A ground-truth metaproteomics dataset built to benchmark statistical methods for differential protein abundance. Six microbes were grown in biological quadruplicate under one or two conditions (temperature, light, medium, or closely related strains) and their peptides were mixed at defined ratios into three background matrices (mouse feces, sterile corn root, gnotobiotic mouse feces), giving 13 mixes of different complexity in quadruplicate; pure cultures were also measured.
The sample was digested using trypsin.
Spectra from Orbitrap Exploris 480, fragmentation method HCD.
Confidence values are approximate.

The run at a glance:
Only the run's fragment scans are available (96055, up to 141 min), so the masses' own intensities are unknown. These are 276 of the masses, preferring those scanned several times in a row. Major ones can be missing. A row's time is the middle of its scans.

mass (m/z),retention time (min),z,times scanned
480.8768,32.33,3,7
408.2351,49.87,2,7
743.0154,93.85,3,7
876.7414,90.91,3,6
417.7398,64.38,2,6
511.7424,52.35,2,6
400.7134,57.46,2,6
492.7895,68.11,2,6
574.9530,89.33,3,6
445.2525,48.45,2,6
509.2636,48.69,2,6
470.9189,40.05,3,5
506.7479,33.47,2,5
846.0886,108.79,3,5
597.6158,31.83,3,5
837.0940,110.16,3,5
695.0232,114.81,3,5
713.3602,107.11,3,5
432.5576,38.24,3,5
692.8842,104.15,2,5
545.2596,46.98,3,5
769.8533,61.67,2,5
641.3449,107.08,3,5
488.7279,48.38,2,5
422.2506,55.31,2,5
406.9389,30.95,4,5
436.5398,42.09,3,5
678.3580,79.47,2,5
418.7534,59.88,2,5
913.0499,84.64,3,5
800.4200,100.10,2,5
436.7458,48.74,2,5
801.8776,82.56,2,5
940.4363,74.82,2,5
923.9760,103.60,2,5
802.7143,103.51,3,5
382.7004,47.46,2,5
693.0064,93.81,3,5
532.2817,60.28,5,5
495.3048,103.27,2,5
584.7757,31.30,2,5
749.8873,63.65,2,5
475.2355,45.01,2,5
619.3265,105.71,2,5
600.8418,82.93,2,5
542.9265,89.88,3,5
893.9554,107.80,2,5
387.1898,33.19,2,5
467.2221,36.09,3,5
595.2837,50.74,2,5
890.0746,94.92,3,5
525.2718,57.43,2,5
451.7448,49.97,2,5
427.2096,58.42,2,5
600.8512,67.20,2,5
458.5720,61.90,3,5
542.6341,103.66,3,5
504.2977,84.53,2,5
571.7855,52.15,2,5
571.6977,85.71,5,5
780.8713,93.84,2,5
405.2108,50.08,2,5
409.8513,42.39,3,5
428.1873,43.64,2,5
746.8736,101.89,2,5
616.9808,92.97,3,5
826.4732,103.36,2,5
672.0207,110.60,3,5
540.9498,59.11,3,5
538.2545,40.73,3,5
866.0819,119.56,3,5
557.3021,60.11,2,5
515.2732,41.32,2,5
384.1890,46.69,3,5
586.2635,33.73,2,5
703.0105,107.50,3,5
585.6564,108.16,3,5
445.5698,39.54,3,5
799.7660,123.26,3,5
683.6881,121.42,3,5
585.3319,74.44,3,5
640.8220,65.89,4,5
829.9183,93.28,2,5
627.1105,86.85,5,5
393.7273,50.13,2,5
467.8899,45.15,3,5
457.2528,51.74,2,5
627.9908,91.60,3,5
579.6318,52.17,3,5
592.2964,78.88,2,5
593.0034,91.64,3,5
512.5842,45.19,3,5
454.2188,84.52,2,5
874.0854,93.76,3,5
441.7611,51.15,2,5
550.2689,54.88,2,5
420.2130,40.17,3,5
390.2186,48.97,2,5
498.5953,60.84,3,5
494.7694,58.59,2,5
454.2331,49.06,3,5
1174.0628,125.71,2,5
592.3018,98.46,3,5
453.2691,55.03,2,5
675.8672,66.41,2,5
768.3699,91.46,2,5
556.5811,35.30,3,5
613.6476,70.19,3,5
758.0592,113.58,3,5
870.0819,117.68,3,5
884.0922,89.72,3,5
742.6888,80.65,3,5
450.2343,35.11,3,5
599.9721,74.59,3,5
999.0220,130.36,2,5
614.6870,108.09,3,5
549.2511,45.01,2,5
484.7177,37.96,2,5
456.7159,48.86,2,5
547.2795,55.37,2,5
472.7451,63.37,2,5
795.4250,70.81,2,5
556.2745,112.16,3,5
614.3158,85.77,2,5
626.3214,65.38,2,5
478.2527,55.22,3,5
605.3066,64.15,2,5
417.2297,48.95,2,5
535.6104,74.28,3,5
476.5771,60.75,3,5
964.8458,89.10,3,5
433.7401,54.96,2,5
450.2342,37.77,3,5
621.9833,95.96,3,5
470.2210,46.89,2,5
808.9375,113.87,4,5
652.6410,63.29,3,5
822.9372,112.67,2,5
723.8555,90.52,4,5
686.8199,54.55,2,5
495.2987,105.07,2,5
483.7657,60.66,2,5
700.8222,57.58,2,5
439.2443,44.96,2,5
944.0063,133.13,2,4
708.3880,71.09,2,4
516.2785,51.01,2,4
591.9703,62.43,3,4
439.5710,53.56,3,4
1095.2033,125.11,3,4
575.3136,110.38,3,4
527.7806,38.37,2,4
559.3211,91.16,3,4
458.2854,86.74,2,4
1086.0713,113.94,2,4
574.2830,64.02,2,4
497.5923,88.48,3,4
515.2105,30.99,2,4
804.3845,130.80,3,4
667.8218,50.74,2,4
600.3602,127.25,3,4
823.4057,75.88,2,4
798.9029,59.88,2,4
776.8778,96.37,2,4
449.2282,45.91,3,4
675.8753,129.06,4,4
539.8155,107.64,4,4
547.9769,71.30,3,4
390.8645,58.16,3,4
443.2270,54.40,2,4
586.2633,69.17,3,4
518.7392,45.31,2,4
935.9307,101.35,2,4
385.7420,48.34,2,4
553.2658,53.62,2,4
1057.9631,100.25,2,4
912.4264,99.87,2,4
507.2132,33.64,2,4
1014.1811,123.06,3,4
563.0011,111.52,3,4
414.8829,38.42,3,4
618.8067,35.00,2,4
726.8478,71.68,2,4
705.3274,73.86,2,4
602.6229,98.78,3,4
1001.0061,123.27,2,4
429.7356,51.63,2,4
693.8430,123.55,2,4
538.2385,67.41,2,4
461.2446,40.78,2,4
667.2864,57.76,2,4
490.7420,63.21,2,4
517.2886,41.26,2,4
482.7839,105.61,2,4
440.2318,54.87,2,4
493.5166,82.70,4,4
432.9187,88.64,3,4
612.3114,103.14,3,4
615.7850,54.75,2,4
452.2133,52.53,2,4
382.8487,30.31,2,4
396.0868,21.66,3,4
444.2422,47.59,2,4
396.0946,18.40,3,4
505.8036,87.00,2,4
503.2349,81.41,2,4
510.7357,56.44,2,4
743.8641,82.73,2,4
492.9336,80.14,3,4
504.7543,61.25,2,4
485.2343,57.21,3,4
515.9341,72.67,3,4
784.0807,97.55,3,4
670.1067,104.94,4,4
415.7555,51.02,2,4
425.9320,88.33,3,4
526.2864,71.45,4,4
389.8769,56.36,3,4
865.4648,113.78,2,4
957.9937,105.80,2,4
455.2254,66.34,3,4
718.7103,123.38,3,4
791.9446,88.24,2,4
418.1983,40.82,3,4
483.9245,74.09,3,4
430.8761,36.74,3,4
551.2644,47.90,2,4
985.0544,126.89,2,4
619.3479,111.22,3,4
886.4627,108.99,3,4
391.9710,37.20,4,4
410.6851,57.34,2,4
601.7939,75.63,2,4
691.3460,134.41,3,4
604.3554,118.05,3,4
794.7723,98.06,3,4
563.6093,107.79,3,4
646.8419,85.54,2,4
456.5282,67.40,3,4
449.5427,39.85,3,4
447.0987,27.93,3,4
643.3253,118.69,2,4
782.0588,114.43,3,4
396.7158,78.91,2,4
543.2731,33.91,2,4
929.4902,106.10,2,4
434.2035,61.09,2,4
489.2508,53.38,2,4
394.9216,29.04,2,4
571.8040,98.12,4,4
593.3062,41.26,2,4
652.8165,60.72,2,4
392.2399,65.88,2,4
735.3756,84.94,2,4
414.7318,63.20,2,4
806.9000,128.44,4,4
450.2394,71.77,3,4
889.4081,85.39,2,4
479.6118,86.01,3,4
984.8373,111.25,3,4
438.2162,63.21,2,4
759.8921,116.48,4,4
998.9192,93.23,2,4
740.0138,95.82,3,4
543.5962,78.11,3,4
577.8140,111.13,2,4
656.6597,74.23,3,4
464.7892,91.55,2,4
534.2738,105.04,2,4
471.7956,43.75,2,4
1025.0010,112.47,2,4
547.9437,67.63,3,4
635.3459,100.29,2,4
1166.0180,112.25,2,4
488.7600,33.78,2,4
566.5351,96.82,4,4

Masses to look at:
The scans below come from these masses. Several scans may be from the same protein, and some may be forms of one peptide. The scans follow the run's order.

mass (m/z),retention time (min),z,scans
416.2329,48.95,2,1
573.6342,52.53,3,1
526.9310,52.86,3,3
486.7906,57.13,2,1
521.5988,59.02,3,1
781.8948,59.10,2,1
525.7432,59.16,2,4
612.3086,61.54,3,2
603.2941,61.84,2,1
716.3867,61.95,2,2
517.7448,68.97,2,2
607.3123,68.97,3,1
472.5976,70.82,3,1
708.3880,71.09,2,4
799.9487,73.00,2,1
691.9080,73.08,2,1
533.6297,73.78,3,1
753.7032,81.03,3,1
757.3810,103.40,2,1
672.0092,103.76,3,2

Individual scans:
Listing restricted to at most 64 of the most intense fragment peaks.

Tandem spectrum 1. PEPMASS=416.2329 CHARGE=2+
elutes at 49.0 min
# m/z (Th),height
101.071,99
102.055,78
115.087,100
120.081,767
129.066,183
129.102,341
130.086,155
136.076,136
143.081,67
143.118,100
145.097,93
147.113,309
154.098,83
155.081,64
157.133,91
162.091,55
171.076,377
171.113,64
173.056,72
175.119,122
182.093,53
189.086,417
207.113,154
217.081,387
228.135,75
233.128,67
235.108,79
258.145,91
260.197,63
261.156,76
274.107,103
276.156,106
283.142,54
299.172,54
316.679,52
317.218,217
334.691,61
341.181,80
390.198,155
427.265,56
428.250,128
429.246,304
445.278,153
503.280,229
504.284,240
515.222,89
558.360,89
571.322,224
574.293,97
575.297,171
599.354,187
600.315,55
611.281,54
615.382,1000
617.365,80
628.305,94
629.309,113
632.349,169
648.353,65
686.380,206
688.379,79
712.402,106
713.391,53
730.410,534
Possible peptides:
* TDGLQGLK (confident)
From: DNA-directed RNA polymerase subunit beta' (rpoC, Q1MIE8, Rhizobium johnstonii)
Annotation: [(615.382, "y6"), (730.410, "y7"), (189.086, "a2"), (217.081, "b2"), (129.102, "y1-H2O"), (147.113, "y1"), (317.218, "y3"), (130.086, "y1-NH3"), (445.278, "y4"), (428.250, "y4-NH3"), (712.402, "y7-H2O"), (101.071, "imm. Q"), (558.360, "y5"), (260.197, "y2"), (427.265, "y4-H2O"), (299.172, "internal GLQ")]
Likely co-fragmented peptide: NDRELLLNEK (3+), giving y2 276.156, y3 390.198, y4 503.280, b4 515.222, b5 628.305

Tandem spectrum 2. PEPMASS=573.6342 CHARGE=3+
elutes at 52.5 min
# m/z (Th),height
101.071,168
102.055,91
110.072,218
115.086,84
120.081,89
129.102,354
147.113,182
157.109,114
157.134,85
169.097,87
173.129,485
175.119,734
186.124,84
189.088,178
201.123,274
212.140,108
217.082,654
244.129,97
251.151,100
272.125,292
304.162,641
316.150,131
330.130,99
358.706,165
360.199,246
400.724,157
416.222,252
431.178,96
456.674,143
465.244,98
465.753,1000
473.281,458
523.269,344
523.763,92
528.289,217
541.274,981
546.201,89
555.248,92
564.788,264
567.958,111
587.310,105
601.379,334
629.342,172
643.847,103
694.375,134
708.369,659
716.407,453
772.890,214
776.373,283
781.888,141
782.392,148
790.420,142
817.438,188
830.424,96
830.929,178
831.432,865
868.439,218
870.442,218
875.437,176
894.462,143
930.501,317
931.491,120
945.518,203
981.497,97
Possible peptides:
* RIATSRDEMILEER (confident)
From: DNA-directed RNA polymerase subunit beta' (rpoC, Q1MIE8, Rhizobium johnstonii)
Annotation: [(175.119, "y1"), (708.369, "b12²⁺"), (304.162, "y2"), (772.890, "b13²⁺"), (400.724, "b7²⁺"), (782.392, "y13²⁺ M+1"), (790.420, "y6"), (781.888, "y13²⁺"), (157.109, "y1-H2O"), (567.958, "parent-NH3³⁺"), (587.310, "b10²⁺"), (643.847, "b11²⁺"), (465.244, "b8²⁺"), (102.055, "imm. E")]

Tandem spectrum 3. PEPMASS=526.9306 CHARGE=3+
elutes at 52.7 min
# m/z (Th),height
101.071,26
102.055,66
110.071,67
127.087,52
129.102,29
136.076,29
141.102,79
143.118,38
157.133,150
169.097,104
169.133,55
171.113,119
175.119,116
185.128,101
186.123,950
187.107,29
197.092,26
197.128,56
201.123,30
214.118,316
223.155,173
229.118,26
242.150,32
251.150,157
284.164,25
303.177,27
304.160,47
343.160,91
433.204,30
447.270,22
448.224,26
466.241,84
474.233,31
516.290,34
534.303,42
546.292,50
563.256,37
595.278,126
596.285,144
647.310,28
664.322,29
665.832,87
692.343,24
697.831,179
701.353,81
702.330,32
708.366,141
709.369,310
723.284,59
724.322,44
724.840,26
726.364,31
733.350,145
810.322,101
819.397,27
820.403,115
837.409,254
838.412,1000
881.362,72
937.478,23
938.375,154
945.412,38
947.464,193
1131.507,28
Possible peptides:
* IATSRDEM[+15.9949]ILEER (fairly confident)
From: DNA-directed RNA polymerase subunit beta' (rpoC, Q1MIE8, Rhizobium johnstonii)
Annotation: [(697.831, "y11²⁺"), (157.133, "a2"), (733.350, "y12²⁺"), (595.278, "y9-NH3²⁺"), (175.119, "y1"), (185.128, "b2"), (665.832, "y11-CH4SO²⁺"), (701.353, "y12-CH4SO²⁺"), (102.055, "imm. E"), (546.292, "y4"), (304.160, "y2"), (433.204, "y3"), (647.310, "y10²⁺"), (724.840, "y12-NH3²⁺")]
Likely co-fragmented peptide: LGASC[+57.0215]DWSR (2+), giving b2 171.113, b3 242.150, y4 563.256, y5 723.284, y6 810.322, y7 881.362, y8 938.375

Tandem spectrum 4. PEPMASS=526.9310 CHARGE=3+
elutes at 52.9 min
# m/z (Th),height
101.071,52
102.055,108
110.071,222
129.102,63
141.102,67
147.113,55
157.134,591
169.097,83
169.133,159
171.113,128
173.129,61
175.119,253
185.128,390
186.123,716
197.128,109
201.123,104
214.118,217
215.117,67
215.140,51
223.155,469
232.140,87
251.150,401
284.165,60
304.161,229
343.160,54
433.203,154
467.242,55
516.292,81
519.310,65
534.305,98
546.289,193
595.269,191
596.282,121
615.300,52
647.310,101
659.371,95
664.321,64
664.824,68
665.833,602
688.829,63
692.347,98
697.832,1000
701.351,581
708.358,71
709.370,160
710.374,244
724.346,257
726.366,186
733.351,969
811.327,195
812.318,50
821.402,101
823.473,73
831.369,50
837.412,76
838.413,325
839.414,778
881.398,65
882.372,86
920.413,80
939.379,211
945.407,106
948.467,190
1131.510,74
Same precursor as scan 3 and at about the same time. The peaks in common include that scan's b2, y1, y2, y3, y4, y10²⁺, y11²⁺ and y12²⁺.
Possible peptides:
* IATSRDEM[+15.9949]ILEER (confident)
From: DNA-directed RNA polymerase subunit beta' (rpoC, Q1MIE8, Rhizobium johnstonii)
Annotation: [(697.832, "y11²⁺"), (733.351, "y12²⁺"), (665.833, "y11-CH4SO²⁺"), (157.134, "a2"), (701.351, "y12-CH4SO²⁺"), (185.128, "b2"), (724.346, "y12-H2O²⁺"), (175.119, "y1"), (304.161, "y2"), (546.289, "y4"), (433.203, "y3"), (102.055, "imm. E"), (647.310, "y10²⁺"), (659.371, "y5"), (920.413, "b8"), (688.829, "y11-H2O²⁺")]
Likely co-fragmented peptide: HIPVSVNEDM[+15.9949]VGHK (3+), giving y1 147.113, b2 251.150, b5 534.305, y7 831.369, y8 945.407, y10 1131.510

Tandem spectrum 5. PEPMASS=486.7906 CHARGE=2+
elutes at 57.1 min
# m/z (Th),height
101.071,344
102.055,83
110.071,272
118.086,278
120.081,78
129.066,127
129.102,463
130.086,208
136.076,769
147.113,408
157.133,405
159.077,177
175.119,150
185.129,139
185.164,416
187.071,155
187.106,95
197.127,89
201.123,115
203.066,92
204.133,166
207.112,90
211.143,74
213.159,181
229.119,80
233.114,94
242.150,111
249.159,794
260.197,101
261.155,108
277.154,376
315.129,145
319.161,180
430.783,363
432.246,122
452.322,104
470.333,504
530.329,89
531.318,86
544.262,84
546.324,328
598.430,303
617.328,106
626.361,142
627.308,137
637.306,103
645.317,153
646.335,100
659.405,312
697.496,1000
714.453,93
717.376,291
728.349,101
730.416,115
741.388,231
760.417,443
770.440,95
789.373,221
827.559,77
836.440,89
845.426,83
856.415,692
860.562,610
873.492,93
Possible peptides:
* VLTEAAIAGK (fairly confident)
From: DNA-directed RNA polymerase subunit beta' (rpoC, Q1MIE8, Rhizobium johnstonii)
Annotation: [(129.102, "y1-H2O"), (760.417, "y8"), (185.164, "a2"), (147.113, "y1"), (130.086, "y1-NH3"), (213.159, "b2"), (204.133, "y2"), (187.106, "y2-NH3"), (530.329, "y6"), (102.055, "imm. E")]

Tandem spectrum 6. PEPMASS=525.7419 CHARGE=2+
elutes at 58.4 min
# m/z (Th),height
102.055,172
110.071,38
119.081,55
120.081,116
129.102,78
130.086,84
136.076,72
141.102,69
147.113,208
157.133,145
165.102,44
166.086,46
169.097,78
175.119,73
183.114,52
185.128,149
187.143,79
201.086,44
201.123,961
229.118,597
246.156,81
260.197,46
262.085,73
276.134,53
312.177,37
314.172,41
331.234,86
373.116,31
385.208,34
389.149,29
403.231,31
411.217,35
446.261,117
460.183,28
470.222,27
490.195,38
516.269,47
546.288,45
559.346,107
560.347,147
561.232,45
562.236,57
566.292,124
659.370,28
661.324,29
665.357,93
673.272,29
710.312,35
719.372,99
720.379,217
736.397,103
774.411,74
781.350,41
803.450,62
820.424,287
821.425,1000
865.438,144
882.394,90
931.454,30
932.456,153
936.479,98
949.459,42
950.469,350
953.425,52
Relative to scan 4, this peptide measures about 528.30 Da lighter. Recurring here: scan 4's y1, y4 and y5.
Possible peptides:
* DEM[+15.9949]ILEER (fairly confident)
From: DNA-directed RNA polymerase subunit beta' (rpoC, Q1MIE8, Rhizobium johnstonii)
Annotation: [(102.055, "imm. E"), (175.119, "y1"), (546.288, "y4"), (659.370, "y5")]
Likely co-fragmented peptide: VETC[+57.0215]IDAIK (2+), giving y1 147.113, b2 229.118, y2 260.197, y3 331.234, y4 446.261, b4 490.195, y5 559.346, y6 719.372, y7 820.424

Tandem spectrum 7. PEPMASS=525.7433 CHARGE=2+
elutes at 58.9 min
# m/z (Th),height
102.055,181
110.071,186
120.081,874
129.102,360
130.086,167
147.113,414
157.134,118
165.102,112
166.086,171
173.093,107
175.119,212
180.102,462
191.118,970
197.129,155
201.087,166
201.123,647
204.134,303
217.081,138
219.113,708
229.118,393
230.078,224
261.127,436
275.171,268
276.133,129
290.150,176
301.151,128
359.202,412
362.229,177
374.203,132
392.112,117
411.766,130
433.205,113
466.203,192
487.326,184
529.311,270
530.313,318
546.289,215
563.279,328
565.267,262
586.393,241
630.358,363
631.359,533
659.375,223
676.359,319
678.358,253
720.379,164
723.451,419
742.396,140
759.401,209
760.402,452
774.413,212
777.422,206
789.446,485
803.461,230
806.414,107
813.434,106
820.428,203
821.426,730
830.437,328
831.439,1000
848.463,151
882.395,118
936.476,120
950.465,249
The same precursor as scan 6 and at about the same time. Recurring here: that scan's y1, y4 and y5.
Possible peptides:
* DEM[+15.9949]ILEER (fairly confident)
From: DNA-directed RNA polymerase subunit beta' (rpoC, Q1MIE8, Rhizobium johnstonii)
Annotation: [(659.375, "y5"), (546.289, "y4"), (175.119, "y1"), (102.055, "imm. E"), (217.081, "a2"), (392.112, "b3"), (433.205, "y3"), (806.414, "y6")]

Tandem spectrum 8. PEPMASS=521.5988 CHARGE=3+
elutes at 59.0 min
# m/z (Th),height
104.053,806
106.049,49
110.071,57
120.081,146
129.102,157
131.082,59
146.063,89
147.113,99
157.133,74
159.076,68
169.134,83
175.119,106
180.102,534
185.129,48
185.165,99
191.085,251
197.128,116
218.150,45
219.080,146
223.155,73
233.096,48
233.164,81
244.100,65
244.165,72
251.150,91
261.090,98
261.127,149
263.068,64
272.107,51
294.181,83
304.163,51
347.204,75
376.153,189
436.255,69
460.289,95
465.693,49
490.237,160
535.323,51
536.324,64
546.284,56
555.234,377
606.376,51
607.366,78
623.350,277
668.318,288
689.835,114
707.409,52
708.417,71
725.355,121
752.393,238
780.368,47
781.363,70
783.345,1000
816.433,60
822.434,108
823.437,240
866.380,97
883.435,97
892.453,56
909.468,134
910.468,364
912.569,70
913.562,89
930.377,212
Compared with scan 3, this peptide measures about 16.00 Da lighter. The peaks in common include scan 3's b2, y1, y2 and y4. Shifted by that mass, divided by the ion's charge: scan 3's y11²⁺ to 689.835, y12²⁺ to 725.355.
Possible peptides:
* IATSRDEMILEER (fairly confident)
From: DNA-directed RNA polymerase subunit beta' (rpoC, Q1MIE8, Rhizobium johnstonii)
Annotation: [(104.053, "imm. M"), (725.355, "y12²⁺"), (689.835, "y11²⁺"), (175.119, "y1"), (157.133, "a2"), (546.284, "y4"), (304.163, "y2"), (185.129, "b2")]
Likely co-fragmented peptide: MSDTAVAFAK (2+), giving y1 147.113, y2 218.150, b2 219.080, y4 436.255, y5 535.323, y7 707.409, y8 822.434, y9 909.468

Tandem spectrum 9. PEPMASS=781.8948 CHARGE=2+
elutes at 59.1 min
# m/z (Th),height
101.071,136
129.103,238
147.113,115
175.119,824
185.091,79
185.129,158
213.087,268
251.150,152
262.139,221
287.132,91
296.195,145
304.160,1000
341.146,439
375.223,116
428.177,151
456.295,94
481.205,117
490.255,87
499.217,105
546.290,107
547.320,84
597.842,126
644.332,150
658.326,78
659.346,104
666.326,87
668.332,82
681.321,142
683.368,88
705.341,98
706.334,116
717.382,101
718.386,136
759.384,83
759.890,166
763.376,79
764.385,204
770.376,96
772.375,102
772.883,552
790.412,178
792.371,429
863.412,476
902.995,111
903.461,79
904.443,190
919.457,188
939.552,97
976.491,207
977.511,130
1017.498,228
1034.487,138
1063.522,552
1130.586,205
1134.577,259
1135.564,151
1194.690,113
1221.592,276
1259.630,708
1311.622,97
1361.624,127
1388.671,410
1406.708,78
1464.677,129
Same neutral mass as scan 8, at another charge and at about the same time. Shared peaks include scan 8's b2, y1, y2 and y4.
Possible peptides:
* IATSRDEMILEER (confident)
From: DNA-directed RNA polymerase subunit beta' (rpoC, Q1MIE8, Rhizobium johnstonii)
Annotation: [(304.160, "y2"), (175.119, "y1"), (1259.630, "b11"), (772.883, "parent-H2O²⁺"), (1388.671, "b12"), (1017.498, "b9"), (1130.586, "b10"), (919.457, "y7"), (790.412, "y6"), (185.129, "b2"), (644.332, "b6"), (681.321, "y11-NH3²⁺"), (1034.487, "y8"), (1361.624, "y11-NH3"), (546.290, "y4"), (287.132, "y2-NH3")]

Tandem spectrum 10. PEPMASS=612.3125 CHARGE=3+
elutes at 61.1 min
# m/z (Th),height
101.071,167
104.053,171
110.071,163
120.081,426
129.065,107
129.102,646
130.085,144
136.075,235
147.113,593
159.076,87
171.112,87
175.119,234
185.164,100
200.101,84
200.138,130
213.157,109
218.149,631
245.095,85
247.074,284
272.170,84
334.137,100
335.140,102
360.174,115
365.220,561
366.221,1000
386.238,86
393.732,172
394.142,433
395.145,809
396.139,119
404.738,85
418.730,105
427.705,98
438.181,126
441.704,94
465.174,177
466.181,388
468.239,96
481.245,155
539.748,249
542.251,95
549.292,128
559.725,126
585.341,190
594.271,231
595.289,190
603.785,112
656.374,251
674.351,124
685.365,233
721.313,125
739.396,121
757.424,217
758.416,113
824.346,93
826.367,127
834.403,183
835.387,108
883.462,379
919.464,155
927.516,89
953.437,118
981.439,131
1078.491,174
Possible peptides:
* KGTGAAVATPM[+15.9949]LQDMAEK (fairly confident)
From: DNA-directed RNA polymerase subunit beta' (rpoC, Q1MIE8, Rhizobium johnstonii)
Annotation: [(129.102, "y1-H2O"), (147.113, "y1"), (656.374, "b8"), (539.748, "y9²⁺"), (757.424, "b9"), (585.341, "b7"), (834.403, "y7"), (1078.491, "y9"), (104.053, "imm. M"), (101.071, "imm. Q"), (130.085, "y1-NH3"), (981.439, "y8"), (549.292, "b12-NH3²⁺"), (721.313, "y6"), (418.730, "b10-H2O²⁺"), (200.101, "internal GAA")]

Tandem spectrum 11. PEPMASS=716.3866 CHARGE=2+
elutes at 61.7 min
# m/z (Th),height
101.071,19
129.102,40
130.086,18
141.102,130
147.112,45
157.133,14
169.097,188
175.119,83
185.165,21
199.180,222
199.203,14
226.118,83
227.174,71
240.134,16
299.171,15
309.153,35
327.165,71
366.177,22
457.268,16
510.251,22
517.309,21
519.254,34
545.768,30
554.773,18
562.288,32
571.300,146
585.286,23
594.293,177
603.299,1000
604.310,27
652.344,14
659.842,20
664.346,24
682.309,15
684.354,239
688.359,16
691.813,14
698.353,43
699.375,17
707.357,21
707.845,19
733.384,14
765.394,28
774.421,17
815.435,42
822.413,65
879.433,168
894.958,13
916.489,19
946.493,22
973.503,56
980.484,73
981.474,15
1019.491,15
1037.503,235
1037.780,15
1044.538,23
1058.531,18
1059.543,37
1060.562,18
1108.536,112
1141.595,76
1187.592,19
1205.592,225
Possible peptides:
* LIPAGTGGTM[+15.9949]TQIR (confident)
From: DNA-directed RNA polymerase subunit beta' (rpoC, Q1MIE8, Rhizobium johnstonii)
Annotation: [(603.299, "y12²⁺"), (1037.503, "y10"), (1205.592, "y12"), (199.180, "a2"), (169.097, "internal PA"), (594.293, "y12-H2O²⁺"), (879.433, "y8"), (571.300, "y12-CH4SO²⁺"), (141.102, "internal PA-CO"), (1108.536, "y11"), (226.118, "internal PAG"), (175.119, "y1"), (1141.595, "y12-CH4SO"), (980.484, "y9"), (227.174, "b2"), (327.165, "internal PAGT"), (822.413, "y7"), (973.503, "y10-CH4SO"), (815.435, "y8-CH4SO"), (519.254, "y10²⁺"), (545.768, "y11-H2O²⁺"), (765.394, "y6"), (664.346, "y5"), (1044.538, "y11-CH4SO"), (510.251, "y10-H2O²⁺"), (517.309, "y4"), (659.842, "y13²⁺"), (916.489, "y9-CH4SO"), (1187.592, "y12-H2O"), (101.071, "imm. Q"), (554.773, "y11²⁺"), (1019.491, "y10-H2O")]

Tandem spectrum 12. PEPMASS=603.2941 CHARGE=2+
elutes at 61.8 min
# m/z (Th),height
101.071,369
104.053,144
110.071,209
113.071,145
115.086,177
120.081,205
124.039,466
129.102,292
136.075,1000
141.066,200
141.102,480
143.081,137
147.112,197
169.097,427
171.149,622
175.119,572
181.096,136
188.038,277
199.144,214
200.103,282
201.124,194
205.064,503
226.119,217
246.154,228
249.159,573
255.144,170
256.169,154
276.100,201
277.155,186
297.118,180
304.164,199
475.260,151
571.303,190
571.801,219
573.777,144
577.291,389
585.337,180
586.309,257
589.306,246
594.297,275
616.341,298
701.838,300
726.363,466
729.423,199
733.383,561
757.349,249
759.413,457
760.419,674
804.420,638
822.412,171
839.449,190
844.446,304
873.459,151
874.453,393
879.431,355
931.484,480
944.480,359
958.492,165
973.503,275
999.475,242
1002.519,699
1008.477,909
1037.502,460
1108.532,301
Relative to scan 11, this peptide measures about 226.19 Da lighter. Shared peaks include scan 11's y1, y7, y8, y10 and y11.
Possible peptides:
* PAGTGGTM[+15.9949]TQIR (fairly confident)
From: DNA-directed RNA polymerase subunit beta' (rpoC, Q1MIE8, Rhizobium johnstonii)
Annotation: [(175.119, "y1"), (141.102, "a2"), (1037.502, "y10"), (169.097, "b2"), (101.071, "imm. Q"), (879.431, "y8"), (1108.532, "y11"), (594.297, "parent-H2O²⁺"), (973.503, "y10-CH4SO"), (571.801, "parent-CH4SO²⁺ M+1"), (226.119, "b3"), (571.303, "parent-CH4SO²⁺"), (822.412, "y7"), (104.053, "imm. M")]

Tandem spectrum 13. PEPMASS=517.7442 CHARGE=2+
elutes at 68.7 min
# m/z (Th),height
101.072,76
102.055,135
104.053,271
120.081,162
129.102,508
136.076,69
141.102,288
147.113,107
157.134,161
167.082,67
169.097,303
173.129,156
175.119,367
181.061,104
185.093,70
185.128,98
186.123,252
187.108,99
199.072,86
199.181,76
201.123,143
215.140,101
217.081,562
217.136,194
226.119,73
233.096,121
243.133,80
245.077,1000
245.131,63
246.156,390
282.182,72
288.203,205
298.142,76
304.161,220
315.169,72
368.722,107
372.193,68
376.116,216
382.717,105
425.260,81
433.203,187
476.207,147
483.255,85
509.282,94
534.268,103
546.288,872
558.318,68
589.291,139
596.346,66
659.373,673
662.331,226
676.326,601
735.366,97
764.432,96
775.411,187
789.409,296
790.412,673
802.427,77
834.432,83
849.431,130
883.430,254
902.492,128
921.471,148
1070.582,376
Against scan 6, the neutral mass is about 16.00 Da lighter. Recurring here: that scan's y1, y4 and y5.
Possible peptides:
* DEMILEER (confident)
From: DNA-directed RNA polymerase subunit beta' (rpoC, Q1MIE8, Rhizobium johnstonii)
Annotation: [(245.077, "b2"), (546.288, "y4"), (659.373, "y5"), (790.412, "y6"), (217.081, "a2"), (175.119, "y1"), (104.053, "imm. M"), (304.161, "y2"), (376.116, "b3"), (433.203, "y3"), (102.055, "imm. E")]

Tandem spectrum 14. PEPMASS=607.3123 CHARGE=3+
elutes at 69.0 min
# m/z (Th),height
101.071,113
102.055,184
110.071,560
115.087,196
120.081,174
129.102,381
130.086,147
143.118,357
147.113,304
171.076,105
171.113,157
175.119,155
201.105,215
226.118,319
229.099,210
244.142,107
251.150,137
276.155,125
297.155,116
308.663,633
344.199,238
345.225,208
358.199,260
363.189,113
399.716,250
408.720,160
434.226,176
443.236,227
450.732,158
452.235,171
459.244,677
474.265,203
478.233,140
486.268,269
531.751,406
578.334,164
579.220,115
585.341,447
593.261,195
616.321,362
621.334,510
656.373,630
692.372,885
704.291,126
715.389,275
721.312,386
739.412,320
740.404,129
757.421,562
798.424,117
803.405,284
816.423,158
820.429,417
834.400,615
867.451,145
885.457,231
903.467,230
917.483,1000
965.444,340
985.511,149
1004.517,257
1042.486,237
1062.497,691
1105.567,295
Possible peptides:
* KGTGAAVATPMLQDMAEK selected as M+1 (confident)
From: DNA-directed RNA polymerase subunit beta' (rpoC, Q1MIE8, Rhizobium johnstonii)
Annotation: [(1062.497, "y9"), (656.373, "b8"), (834.400, "y7"), (757.421, "b9"), (585.341, "b7"), (531.751, "y9²⁺"), (721.312, "y6"), (129.102, "y1-H2O"), (965.444, "y8"), (739.412, "b9-H2O"), (147.113, "y1"), (486.268, "b6"), (443.236, "internal TPML"), (593.261, "y5"), (102.055, "imm. E"), (985.511, "b11"), (130.086, "y1-NH3"), (478.233, "y4"), (704.291, "y6-NH3"), (276.155, "y2"), (101.071, "imm. Q")]

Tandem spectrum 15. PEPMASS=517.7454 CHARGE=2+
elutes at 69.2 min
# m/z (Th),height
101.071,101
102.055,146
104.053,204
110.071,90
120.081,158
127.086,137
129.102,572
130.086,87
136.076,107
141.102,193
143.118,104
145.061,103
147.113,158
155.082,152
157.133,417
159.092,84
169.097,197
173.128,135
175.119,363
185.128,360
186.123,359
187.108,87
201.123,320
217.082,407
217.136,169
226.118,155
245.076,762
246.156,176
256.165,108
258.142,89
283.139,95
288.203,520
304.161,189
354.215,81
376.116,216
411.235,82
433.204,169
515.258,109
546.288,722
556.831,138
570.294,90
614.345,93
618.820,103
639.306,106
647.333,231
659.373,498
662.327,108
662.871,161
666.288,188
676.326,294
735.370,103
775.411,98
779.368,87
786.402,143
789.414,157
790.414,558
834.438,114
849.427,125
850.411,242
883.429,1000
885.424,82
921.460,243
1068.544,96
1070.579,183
Same precursor as scan 13 and at about the same time. Shared peaks include scan 13's b2, b3, y1, y2, y3, y4, y5 and y6.
Possible peptides:
* DEMILEER (confident)
From: DNA-directed RNA polymerase subunit beta' (rpoC, Q1MIE8, Rhizobium johnstonii)
Annotation: [(245.076, "b2"), (546.288, "y4"), (790.414, "y6"), (659.373, "y5"), (217.082, "a2"), (175.119, "y1"), (376.116, "b3"), (104.053, "imm. M"), (304.161, "y2"), (433.204, "y3"), (102.055, "imm. E")]

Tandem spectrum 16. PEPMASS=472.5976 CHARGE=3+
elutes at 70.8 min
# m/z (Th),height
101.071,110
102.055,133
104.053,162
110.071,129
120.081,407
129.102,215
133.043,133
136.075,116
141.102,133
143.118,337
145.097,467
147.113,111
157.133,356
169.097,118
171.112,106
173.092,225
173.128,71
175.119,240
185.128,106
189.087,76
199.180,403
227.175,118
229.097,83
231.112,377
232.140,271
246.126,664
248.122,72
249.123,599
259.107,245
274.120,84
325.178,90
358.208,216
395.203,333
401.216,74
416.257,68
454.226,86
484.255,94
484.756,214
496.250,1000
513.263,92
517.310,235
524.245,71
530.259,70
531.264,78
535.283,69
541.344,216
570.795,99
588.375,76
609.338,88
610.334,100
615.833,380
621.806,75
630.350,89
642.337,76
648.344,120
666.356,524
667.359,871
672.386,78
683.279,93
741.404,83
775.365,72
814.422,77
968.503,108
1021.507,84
Relative to scan 11, this peptide measures about 15.99 Da lighter. The peaks in common include that scan's b2, y1 and y4. Shifted by that mass: that scan's y5 to 648.344, y10 to 1021.507.
Possible peptides:
* LIPAGTGGTMTQIR (fairly confident)
From: DNA-directed RNA polymerase subunit beta' (rpoC, Q1MIE8, Rhizobium johnstonii)
Annotation: [(199.180, "a2"), (395.203, "y7-NH3²⁺"), (175.119, "y1"), (517.310, "y4"), (104.053, "imm. M"), (648.344, "y5"), (227.175, "b2"), (101.071, "imm. Q"), (630.350, "y5-H2O"), (1021.507, "y10"), (416.257, "y3")]

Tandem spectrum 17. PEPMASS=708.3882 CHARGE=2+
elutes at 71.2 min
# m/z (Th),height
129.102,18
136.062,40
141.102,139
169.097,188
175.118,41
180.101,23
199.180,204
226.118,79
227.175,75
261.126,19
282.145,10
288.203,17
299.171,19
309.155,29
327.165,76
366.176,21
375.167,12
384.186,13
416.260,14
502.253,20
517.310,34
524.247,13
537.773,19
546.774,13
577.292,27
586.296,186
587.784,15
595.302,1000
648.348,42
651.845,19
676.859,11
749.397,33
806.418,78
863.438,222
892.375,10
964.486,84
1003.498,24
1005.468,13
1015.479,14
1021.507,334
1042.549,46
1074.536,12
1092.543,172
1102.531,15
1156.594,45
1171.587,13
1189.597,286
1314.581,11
Same neutral mass as scan 16, in a different charge state and at about the same time. Recurring here: scan 16's b2, y1, y3, y4, y5 and y10.
Possible peptides:
* LIPAGTGGTMTQIR (confident)
From: DNA-directed RNA polymerase subunit beta' (rpoC, Q1MIE8, Rhizobium johnstonii)
Annotation: [(595.302, "y12²⁺"), (1021.507, "y10"), (1189.597, "y12"), (863.438, "y8"), (199.180, "a2"), (169.097, "internal PA"), (586.296, "y12-H2O²⁺"), (1092.543, "y11"), (141.102, "internal PA-CO"), (964.486, "y9"), (226.118, "internal PAG"), (806.418, "y7"), (327.165, "internal PAGT"), (227.175, "b2"), (648.348, "y5"), (175.118, "y1"), (517.310, "y4"), (749.397, "y6"), (1003.498, "y10-H2O"), (502.253, "y10-H2O²⁺"), (537.773, "y11-H2O²⁺"), (651.845, "y13²⁺"), (288.203, "y2"), (416.260, "y3"), (546.774, "y11²⁺"), (384.186, "internal PAGTG"), (1171.587, "y12-H2O"), (1074.536, "y11-H2O")]

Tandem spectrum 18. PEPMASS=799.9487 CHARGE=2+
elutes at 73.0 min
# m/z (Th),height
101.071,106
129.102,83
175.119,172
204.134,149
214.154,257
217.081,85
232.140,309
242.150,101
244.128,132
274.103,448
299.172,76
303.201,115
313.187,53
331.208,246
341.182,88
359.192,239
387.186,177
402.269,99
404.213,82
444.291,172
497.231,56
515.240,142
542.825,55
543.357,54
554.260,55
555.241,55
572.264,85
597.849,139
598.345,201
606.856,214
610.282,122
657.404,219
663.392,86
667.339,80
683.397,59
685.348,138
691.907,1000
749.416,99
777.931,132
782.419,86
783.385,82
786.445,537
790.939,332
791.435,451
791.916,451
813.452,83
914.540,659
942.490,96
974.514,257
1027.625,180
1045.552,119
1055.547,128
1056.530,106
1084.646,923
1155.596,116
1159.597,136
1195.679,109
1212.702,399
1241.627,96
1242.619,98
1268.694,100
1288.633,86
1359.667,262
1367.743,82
Compared with scan 1, the neutral mass is about 767.43 Da heavier. Shared peaks include scan 1's b2. Moved by the same mass: that scan's y1 to 914.540 (y8 here), y2 to 1027.625 (y9 here), y3 to 1084.646 (y10 here), y4 to 1212.702 (y11 here).
Possible peptides:
* TDGLQGLKENVIVGR (confident)
From: DNA-directed RNA polymerase subunit beta' (rpoC, Q1MIE8, Rhizobium johnstonii)
Annotation: [(691.907, "y13²⁺"), (1084.646, "y10"), (914.540, "y8"), (786.445, "y7"), (791.435, "parent-NH3²⁺"), (274.103, "b3"), (1212.702, "y11"), (790.939, "parent-H2O²⁺"), (232.140, "y2"), (331.208, "y3"), (359.192, "a4"), (657.404, "y6"), (606.856, "y11²⁺"), (598.345, "y11-NH3²⁺"), (1027.625, "y9"), (387.186, "b4"), (444.291, "y4"), (175.119, "y1"), (515.240, "b5"), (597.849, "y11-H2O²⁺"), (685.348, "b7"), (1155.596, "b11"), (1195.679, "y11-NH3"), (1056.530, "b10"), (101.071, "imm. Q"), (1268.694, "b12"), (749.416, "y14²⁺"), (942.490, "b9"), (663.392, "y12²⁺"), (572.264, "b6"), (217.081, "b2"), (813.452, "b8"), (1367.743, "b13"), (667.339, "b7-H2O"), (299.172, "internal GLQ"), (683.397, "y13-NH3²⁺"), (497.231, "b5-H2O"), (555.241, "b6-NH3"), (554.260, "b6-H2O"), (542.825, "y10²⁺"), (543.357, "y5")]
Likely co-fragmented peptide: QIAENAGDEASIVVGK (2+), giving y2 204.134, b2 242.150, y3 303.201, b3 313.187, y4 402.269, y10 974.514, y11 1045.552, y12 1159.597, y13 1288.633, y14 1359.667

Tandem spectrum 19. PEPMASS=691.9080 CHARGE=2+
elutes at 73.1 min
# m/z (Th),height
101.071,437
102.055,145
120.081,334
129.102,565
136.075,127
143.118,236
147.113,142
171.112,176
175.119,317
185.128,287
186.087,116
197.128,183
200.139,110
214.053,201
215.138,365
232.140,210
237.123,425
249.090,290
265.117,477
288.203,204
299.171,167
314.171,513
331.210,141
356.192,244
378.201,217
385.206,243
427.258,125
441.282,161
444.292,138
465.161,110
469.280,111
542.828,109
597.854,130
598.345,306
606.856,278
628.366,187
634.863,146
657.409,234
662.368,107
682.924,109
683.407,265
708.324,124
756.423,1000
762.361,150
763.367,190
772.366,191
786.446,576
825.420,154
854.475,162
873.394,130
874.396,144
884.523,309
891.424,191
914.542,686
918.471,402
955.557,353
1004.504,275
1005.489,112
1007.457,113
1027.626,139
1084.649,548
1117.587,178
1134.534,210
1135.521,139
Compared with scan 18, the neutral mass is about 216.08 Da lighter. Recurring here: scan 18's y4, y6, y7, y8, y9, y10, y10²⁺ and y11²⁺. Shifted by that mass: scan 18's b6 to 356.192 (b4 here).
Possible peptides:
* GLQGLKENVIVGR (confident)
From: DNA-directed RNA polymerase subunit beta' (rpoC, Q1MIE8, Rhizobium johnstonii)
Annotation: [(914.542, "y8"), (786.446, "y7"), (1084.649, "y10"), (101.071, "imm. Q"), (175.119, "y1"), (598.345, "y11-NH3²⁺"), (606.856, "y11²⁺"), (356.192, "b4"), (143.118, "a2"), (657.409, "y6"), (232.140, "y2"), (171.112, "b2"), (299.171, "b3"), (441.282, "a5"), (102.055, "imm. E"), (331.210, "y3"), (1027.626, "y9"), (444.292, "y4"), (597.854, "y11-H2O²⁺"), (469.280, "b5"), (542.828, "y10²⁺")]

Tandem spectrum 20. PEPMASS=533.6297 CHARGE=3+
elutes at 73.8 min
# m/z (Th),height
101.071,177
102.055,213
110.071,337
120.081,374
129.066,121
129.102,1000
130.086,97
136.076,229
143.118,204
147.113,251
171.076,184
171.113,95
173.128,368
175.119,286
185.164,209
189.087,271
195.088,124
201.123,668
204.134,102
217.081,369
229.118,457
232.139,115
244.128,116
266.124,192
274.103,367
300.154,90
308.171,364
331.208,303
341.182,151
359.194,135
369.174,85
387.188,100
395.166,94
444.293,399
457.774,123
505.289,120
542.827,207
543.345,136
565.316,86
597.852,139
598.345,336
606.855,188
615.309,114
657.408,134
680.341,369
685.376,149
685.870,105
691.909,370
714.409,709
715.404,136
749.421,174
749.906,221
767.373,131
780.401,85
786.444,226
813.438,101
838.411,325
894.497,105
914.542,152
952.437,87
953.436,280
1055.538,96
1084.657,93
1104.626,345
The same neutral mass as scan 18, in a different charge state. The peaks in common include scan 18's y6, y7, y8, y10, y10²⁺, y11²⁺, y13²⁺ and y14²⁺.
Possible peptides:
* TDGLQGLKENVIVGR (fairly confident)
From: DNA-directed RNA polymerase subunit beta' (rpoC, Q1MIE8, Rhizobium johnstonii)
Annotation: [(444.293, "y4"), (691.909, "y13²⁺"), (217.081, "b2"), (274.103, "b3"), (598.345, "y11-NH3²⁺"), (331.208, "y3"), (175.119, "y1"), (189.087, "a2"), (786.444, "y7"), (102.055, "imm. E"), (542.827, "y10²⁺"), (606.855, "y11²⁺"), (101.071, "imm. Q"), (749.421, "y14²⁺"), (914.542, "y8"), (597.852, "y11-H2O²⁺"), (359.194, "a4"), (657.408, "y6"), (457.774, "y8²⁺"), (232.139, "y2"), (813.438, "b8"), (387.188, "b4"), (1084.657, "y10"), (369.174, "b4-H2O")]

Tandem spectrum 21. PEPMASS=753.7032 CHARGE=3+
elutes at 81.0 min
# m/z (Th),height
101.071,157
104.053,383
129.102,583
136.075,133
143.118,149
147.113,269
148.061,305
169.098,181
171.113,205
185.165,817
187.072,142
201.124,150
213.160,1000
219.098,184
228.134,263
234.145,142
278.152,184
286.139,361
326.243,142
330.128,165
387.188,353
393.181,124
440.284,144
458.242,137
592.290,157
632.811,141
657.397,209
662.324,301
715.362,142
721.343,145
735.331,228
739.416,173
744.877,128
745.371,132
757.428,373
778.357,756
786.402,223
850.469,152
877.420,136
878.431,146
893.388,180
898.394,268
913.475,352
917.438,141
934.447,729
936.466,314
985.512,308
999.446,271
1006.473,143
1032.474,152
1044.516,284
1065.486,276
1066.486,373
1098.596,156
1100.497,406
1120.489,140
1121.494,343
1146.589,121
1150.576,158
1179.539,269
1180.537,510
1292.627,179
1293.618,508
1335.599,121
Possible peptides:
* KGTGAAVATPMLQ[+0.9840]DMAEKAPAAE (tentative)
* KGTGAAVATPMLQDMAEKAPAAE selected as M+1 (tentative)
From: DNA-directed RNA polymerase subunit beta' (rpoC, Q1MIE8, Rhizobium johnstonii)
Annotation for the leading candidate: [(104.053, "imm. M"), (757.428, "b9"), (387.188, "y4"), (985.512, "b11"), (148.061, "y1"), (786.402, "y8"), (219.098, "y2"), (169.098, "b2-NH3"), (739.416, "b9-H2O"), (1098.596, "b12"), (1032.474, "y10"), (878.431, "y17-H2O²⁺"), (715.362, "y7"), (917.438, "y9")]

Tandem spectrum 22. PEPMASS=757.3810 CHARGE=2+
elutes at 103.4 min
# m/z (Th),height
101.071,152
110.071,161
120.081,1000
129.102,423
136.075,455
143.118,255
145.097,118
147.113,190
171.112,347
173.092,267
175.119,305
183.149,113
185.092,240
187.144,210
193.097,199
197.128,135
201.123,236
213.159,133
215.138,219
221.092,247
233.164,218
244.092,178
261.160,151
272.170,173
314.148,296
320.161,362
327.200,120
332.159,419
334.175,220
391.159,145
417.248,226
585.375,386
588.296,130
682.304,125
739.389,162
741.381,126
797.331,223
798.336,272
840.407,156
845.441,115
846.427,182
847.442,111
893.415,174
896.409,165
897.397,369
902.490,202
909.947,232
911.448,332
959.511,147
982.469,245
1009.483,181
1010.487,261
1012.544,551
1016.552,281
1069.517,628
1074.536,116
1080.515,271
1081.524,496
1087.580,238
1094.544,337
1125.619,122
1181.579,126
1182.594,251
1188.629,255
Possible peptides:
* PSFISAASFQETTK (confident)
From: DNA-directed RNA polymerase subunit beta' (rpoC, Q1MIE8, Rhizobium johnstonii)
Annotation: [(120.081, "imm. F"), (1069.517, "y10"), (129.102, "y1-H2O"), (332.159, "b3"), (911.448, "y8"), (314.148, "b3-H2O"), (1182.594, "y11"), (185.092, "b2"), (147.113, "y1"), (840.407, "y7"), (101.071, "imm. Q"), (588.296, "y5-H2O")]

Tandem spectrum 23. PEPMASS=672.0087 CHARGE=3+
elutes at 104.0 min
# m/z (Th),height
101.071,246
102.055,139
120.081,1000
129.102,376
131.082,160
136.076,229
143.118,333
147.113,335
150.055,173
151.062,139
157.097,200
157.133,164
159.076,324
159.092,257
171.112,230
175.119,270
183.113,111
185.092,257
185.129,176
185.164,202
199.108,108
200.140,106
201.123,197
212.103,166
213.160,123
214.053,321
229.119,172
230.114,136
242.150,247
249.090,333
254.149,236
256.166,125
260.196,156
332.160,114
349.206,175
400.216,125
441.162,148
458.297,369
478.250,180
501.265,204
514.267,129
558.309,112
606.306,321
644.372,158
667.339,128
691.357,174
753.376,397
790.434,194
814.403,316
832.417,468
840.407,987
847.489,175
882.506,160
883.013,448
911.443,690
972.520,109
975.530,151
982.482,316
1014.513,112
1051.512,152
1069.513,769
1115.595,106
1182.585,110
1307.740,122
Relative to scan 22, the neutral mass is about 500.26 Da heavier. Recurring here: scan 22's y1, y7, y8, y10 and y11. Shifted by that mass: scan 22's b3 to 832.417 (b8 here).
Possible peptides:
* ASLQTPSFISAASFQETTK (confident)
From: DNA-directed RNA polymerase subunit beta' (rpoC, Q1MIE8, Rhizobium johnstonii)
Annotation: [(120.081, "imm. F"), (840.407, "y7"), (1069.513, "y10"), (911.443, "y8"), (832.417, "b8"), (753.376, "y6"), (129.102, "y1-H2O"), (147.113, "y1"), (159.076, "b2"), (606.306, "y5"), (982.482, "y9"), (814.403, "b8-H2O"), (185.092, "internal PS"), (242.150, "internal LQ"), (101.071, "imm. Q"), (254.149, "b3-H2O"), (171.112, "internal TP-CO"), (501.265, "b5"), (157.097, "internal PS-CO"), (201.123, "internal SL"), (478.250, "y4"), (349.206, "y3"), (212.103, "internal QT-H2O"), (131.082, "a2"), (1051.512, "y10-H2O"), (102.055, "imm. E"), (230.114, "internal QT"), (667.339, "b7-H2O"), (400.216, "b4"), (332.160, "internal PSF"), (1014.513, "b10-H2O"), (183.113, "internal SL-H2O"), (1182.585, "y11"), (199.108, "internal TP")]

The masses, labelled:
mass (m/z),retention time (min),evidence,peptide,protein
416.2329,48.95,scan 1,TDGLQGLK,rpoC
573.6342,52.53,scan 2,RIATSRDEMILEER,rpoC
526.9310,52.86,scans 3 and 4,IATSRDEM[+15.9949]ILEER,rpoC
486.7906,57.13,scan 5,VLTEAAIAGK,rpoC
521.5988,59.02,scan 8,IATSRDEMILEER,rpoC
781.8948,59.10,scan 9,IATSRDEMILEER,rpoC
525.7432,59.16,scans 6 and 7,DEM[+15.9949]ILEER,rpoC
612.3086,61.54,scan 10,KGTGAAVATPM[+15.9949]LQDMAEK,rpoC
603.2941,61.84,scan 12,PAGTGGTM[+15.9949]TQIR,rpoC
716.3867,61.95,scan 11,LIPAGTGGTM[+15.9949]TQIR,rpoC
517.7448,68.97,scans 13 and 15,DEMILEER,rpoC
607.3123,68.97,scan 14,KGTGAAVATPMLQDMAEK selected as M+1,rpoC
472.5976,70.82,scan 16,LIPAGTGGTMTQIR,rpoC
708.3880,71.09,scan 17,LIPAGTGGTMTQIR,rpoC
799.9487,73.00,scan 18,TDGLQGLKENVIVGR,rpoC
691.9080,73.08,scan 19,GLQGLKENVIVGR,rpoC
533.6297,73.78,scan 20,TDGLQGLKENVIVGR,rpoC
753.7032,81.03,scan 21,KGTGAAVATPMLQ[+0.9840]DMAEKAPAAE (uncertain),rpoC
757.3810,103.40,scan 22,PSFISAASFQETTK,rpoC
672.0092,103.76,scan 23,ASLQTPSFISAASFQETTK,rpoC

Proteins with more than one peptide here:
- Scans 1, 2, 3, 4, 5, 6, 7, 8, 9, 10, 11, 12, 13, 14, 15, 16, 17, 18, 19, 20, 21, 22 and 23: 13 peptides of DNA-directed RNA polymerase subunit beta' (rpoC, Q1MIE8, Rhizobium johnstonii). These scans cover residues 1307-1378 and 1380-1402 of its 1402 residues.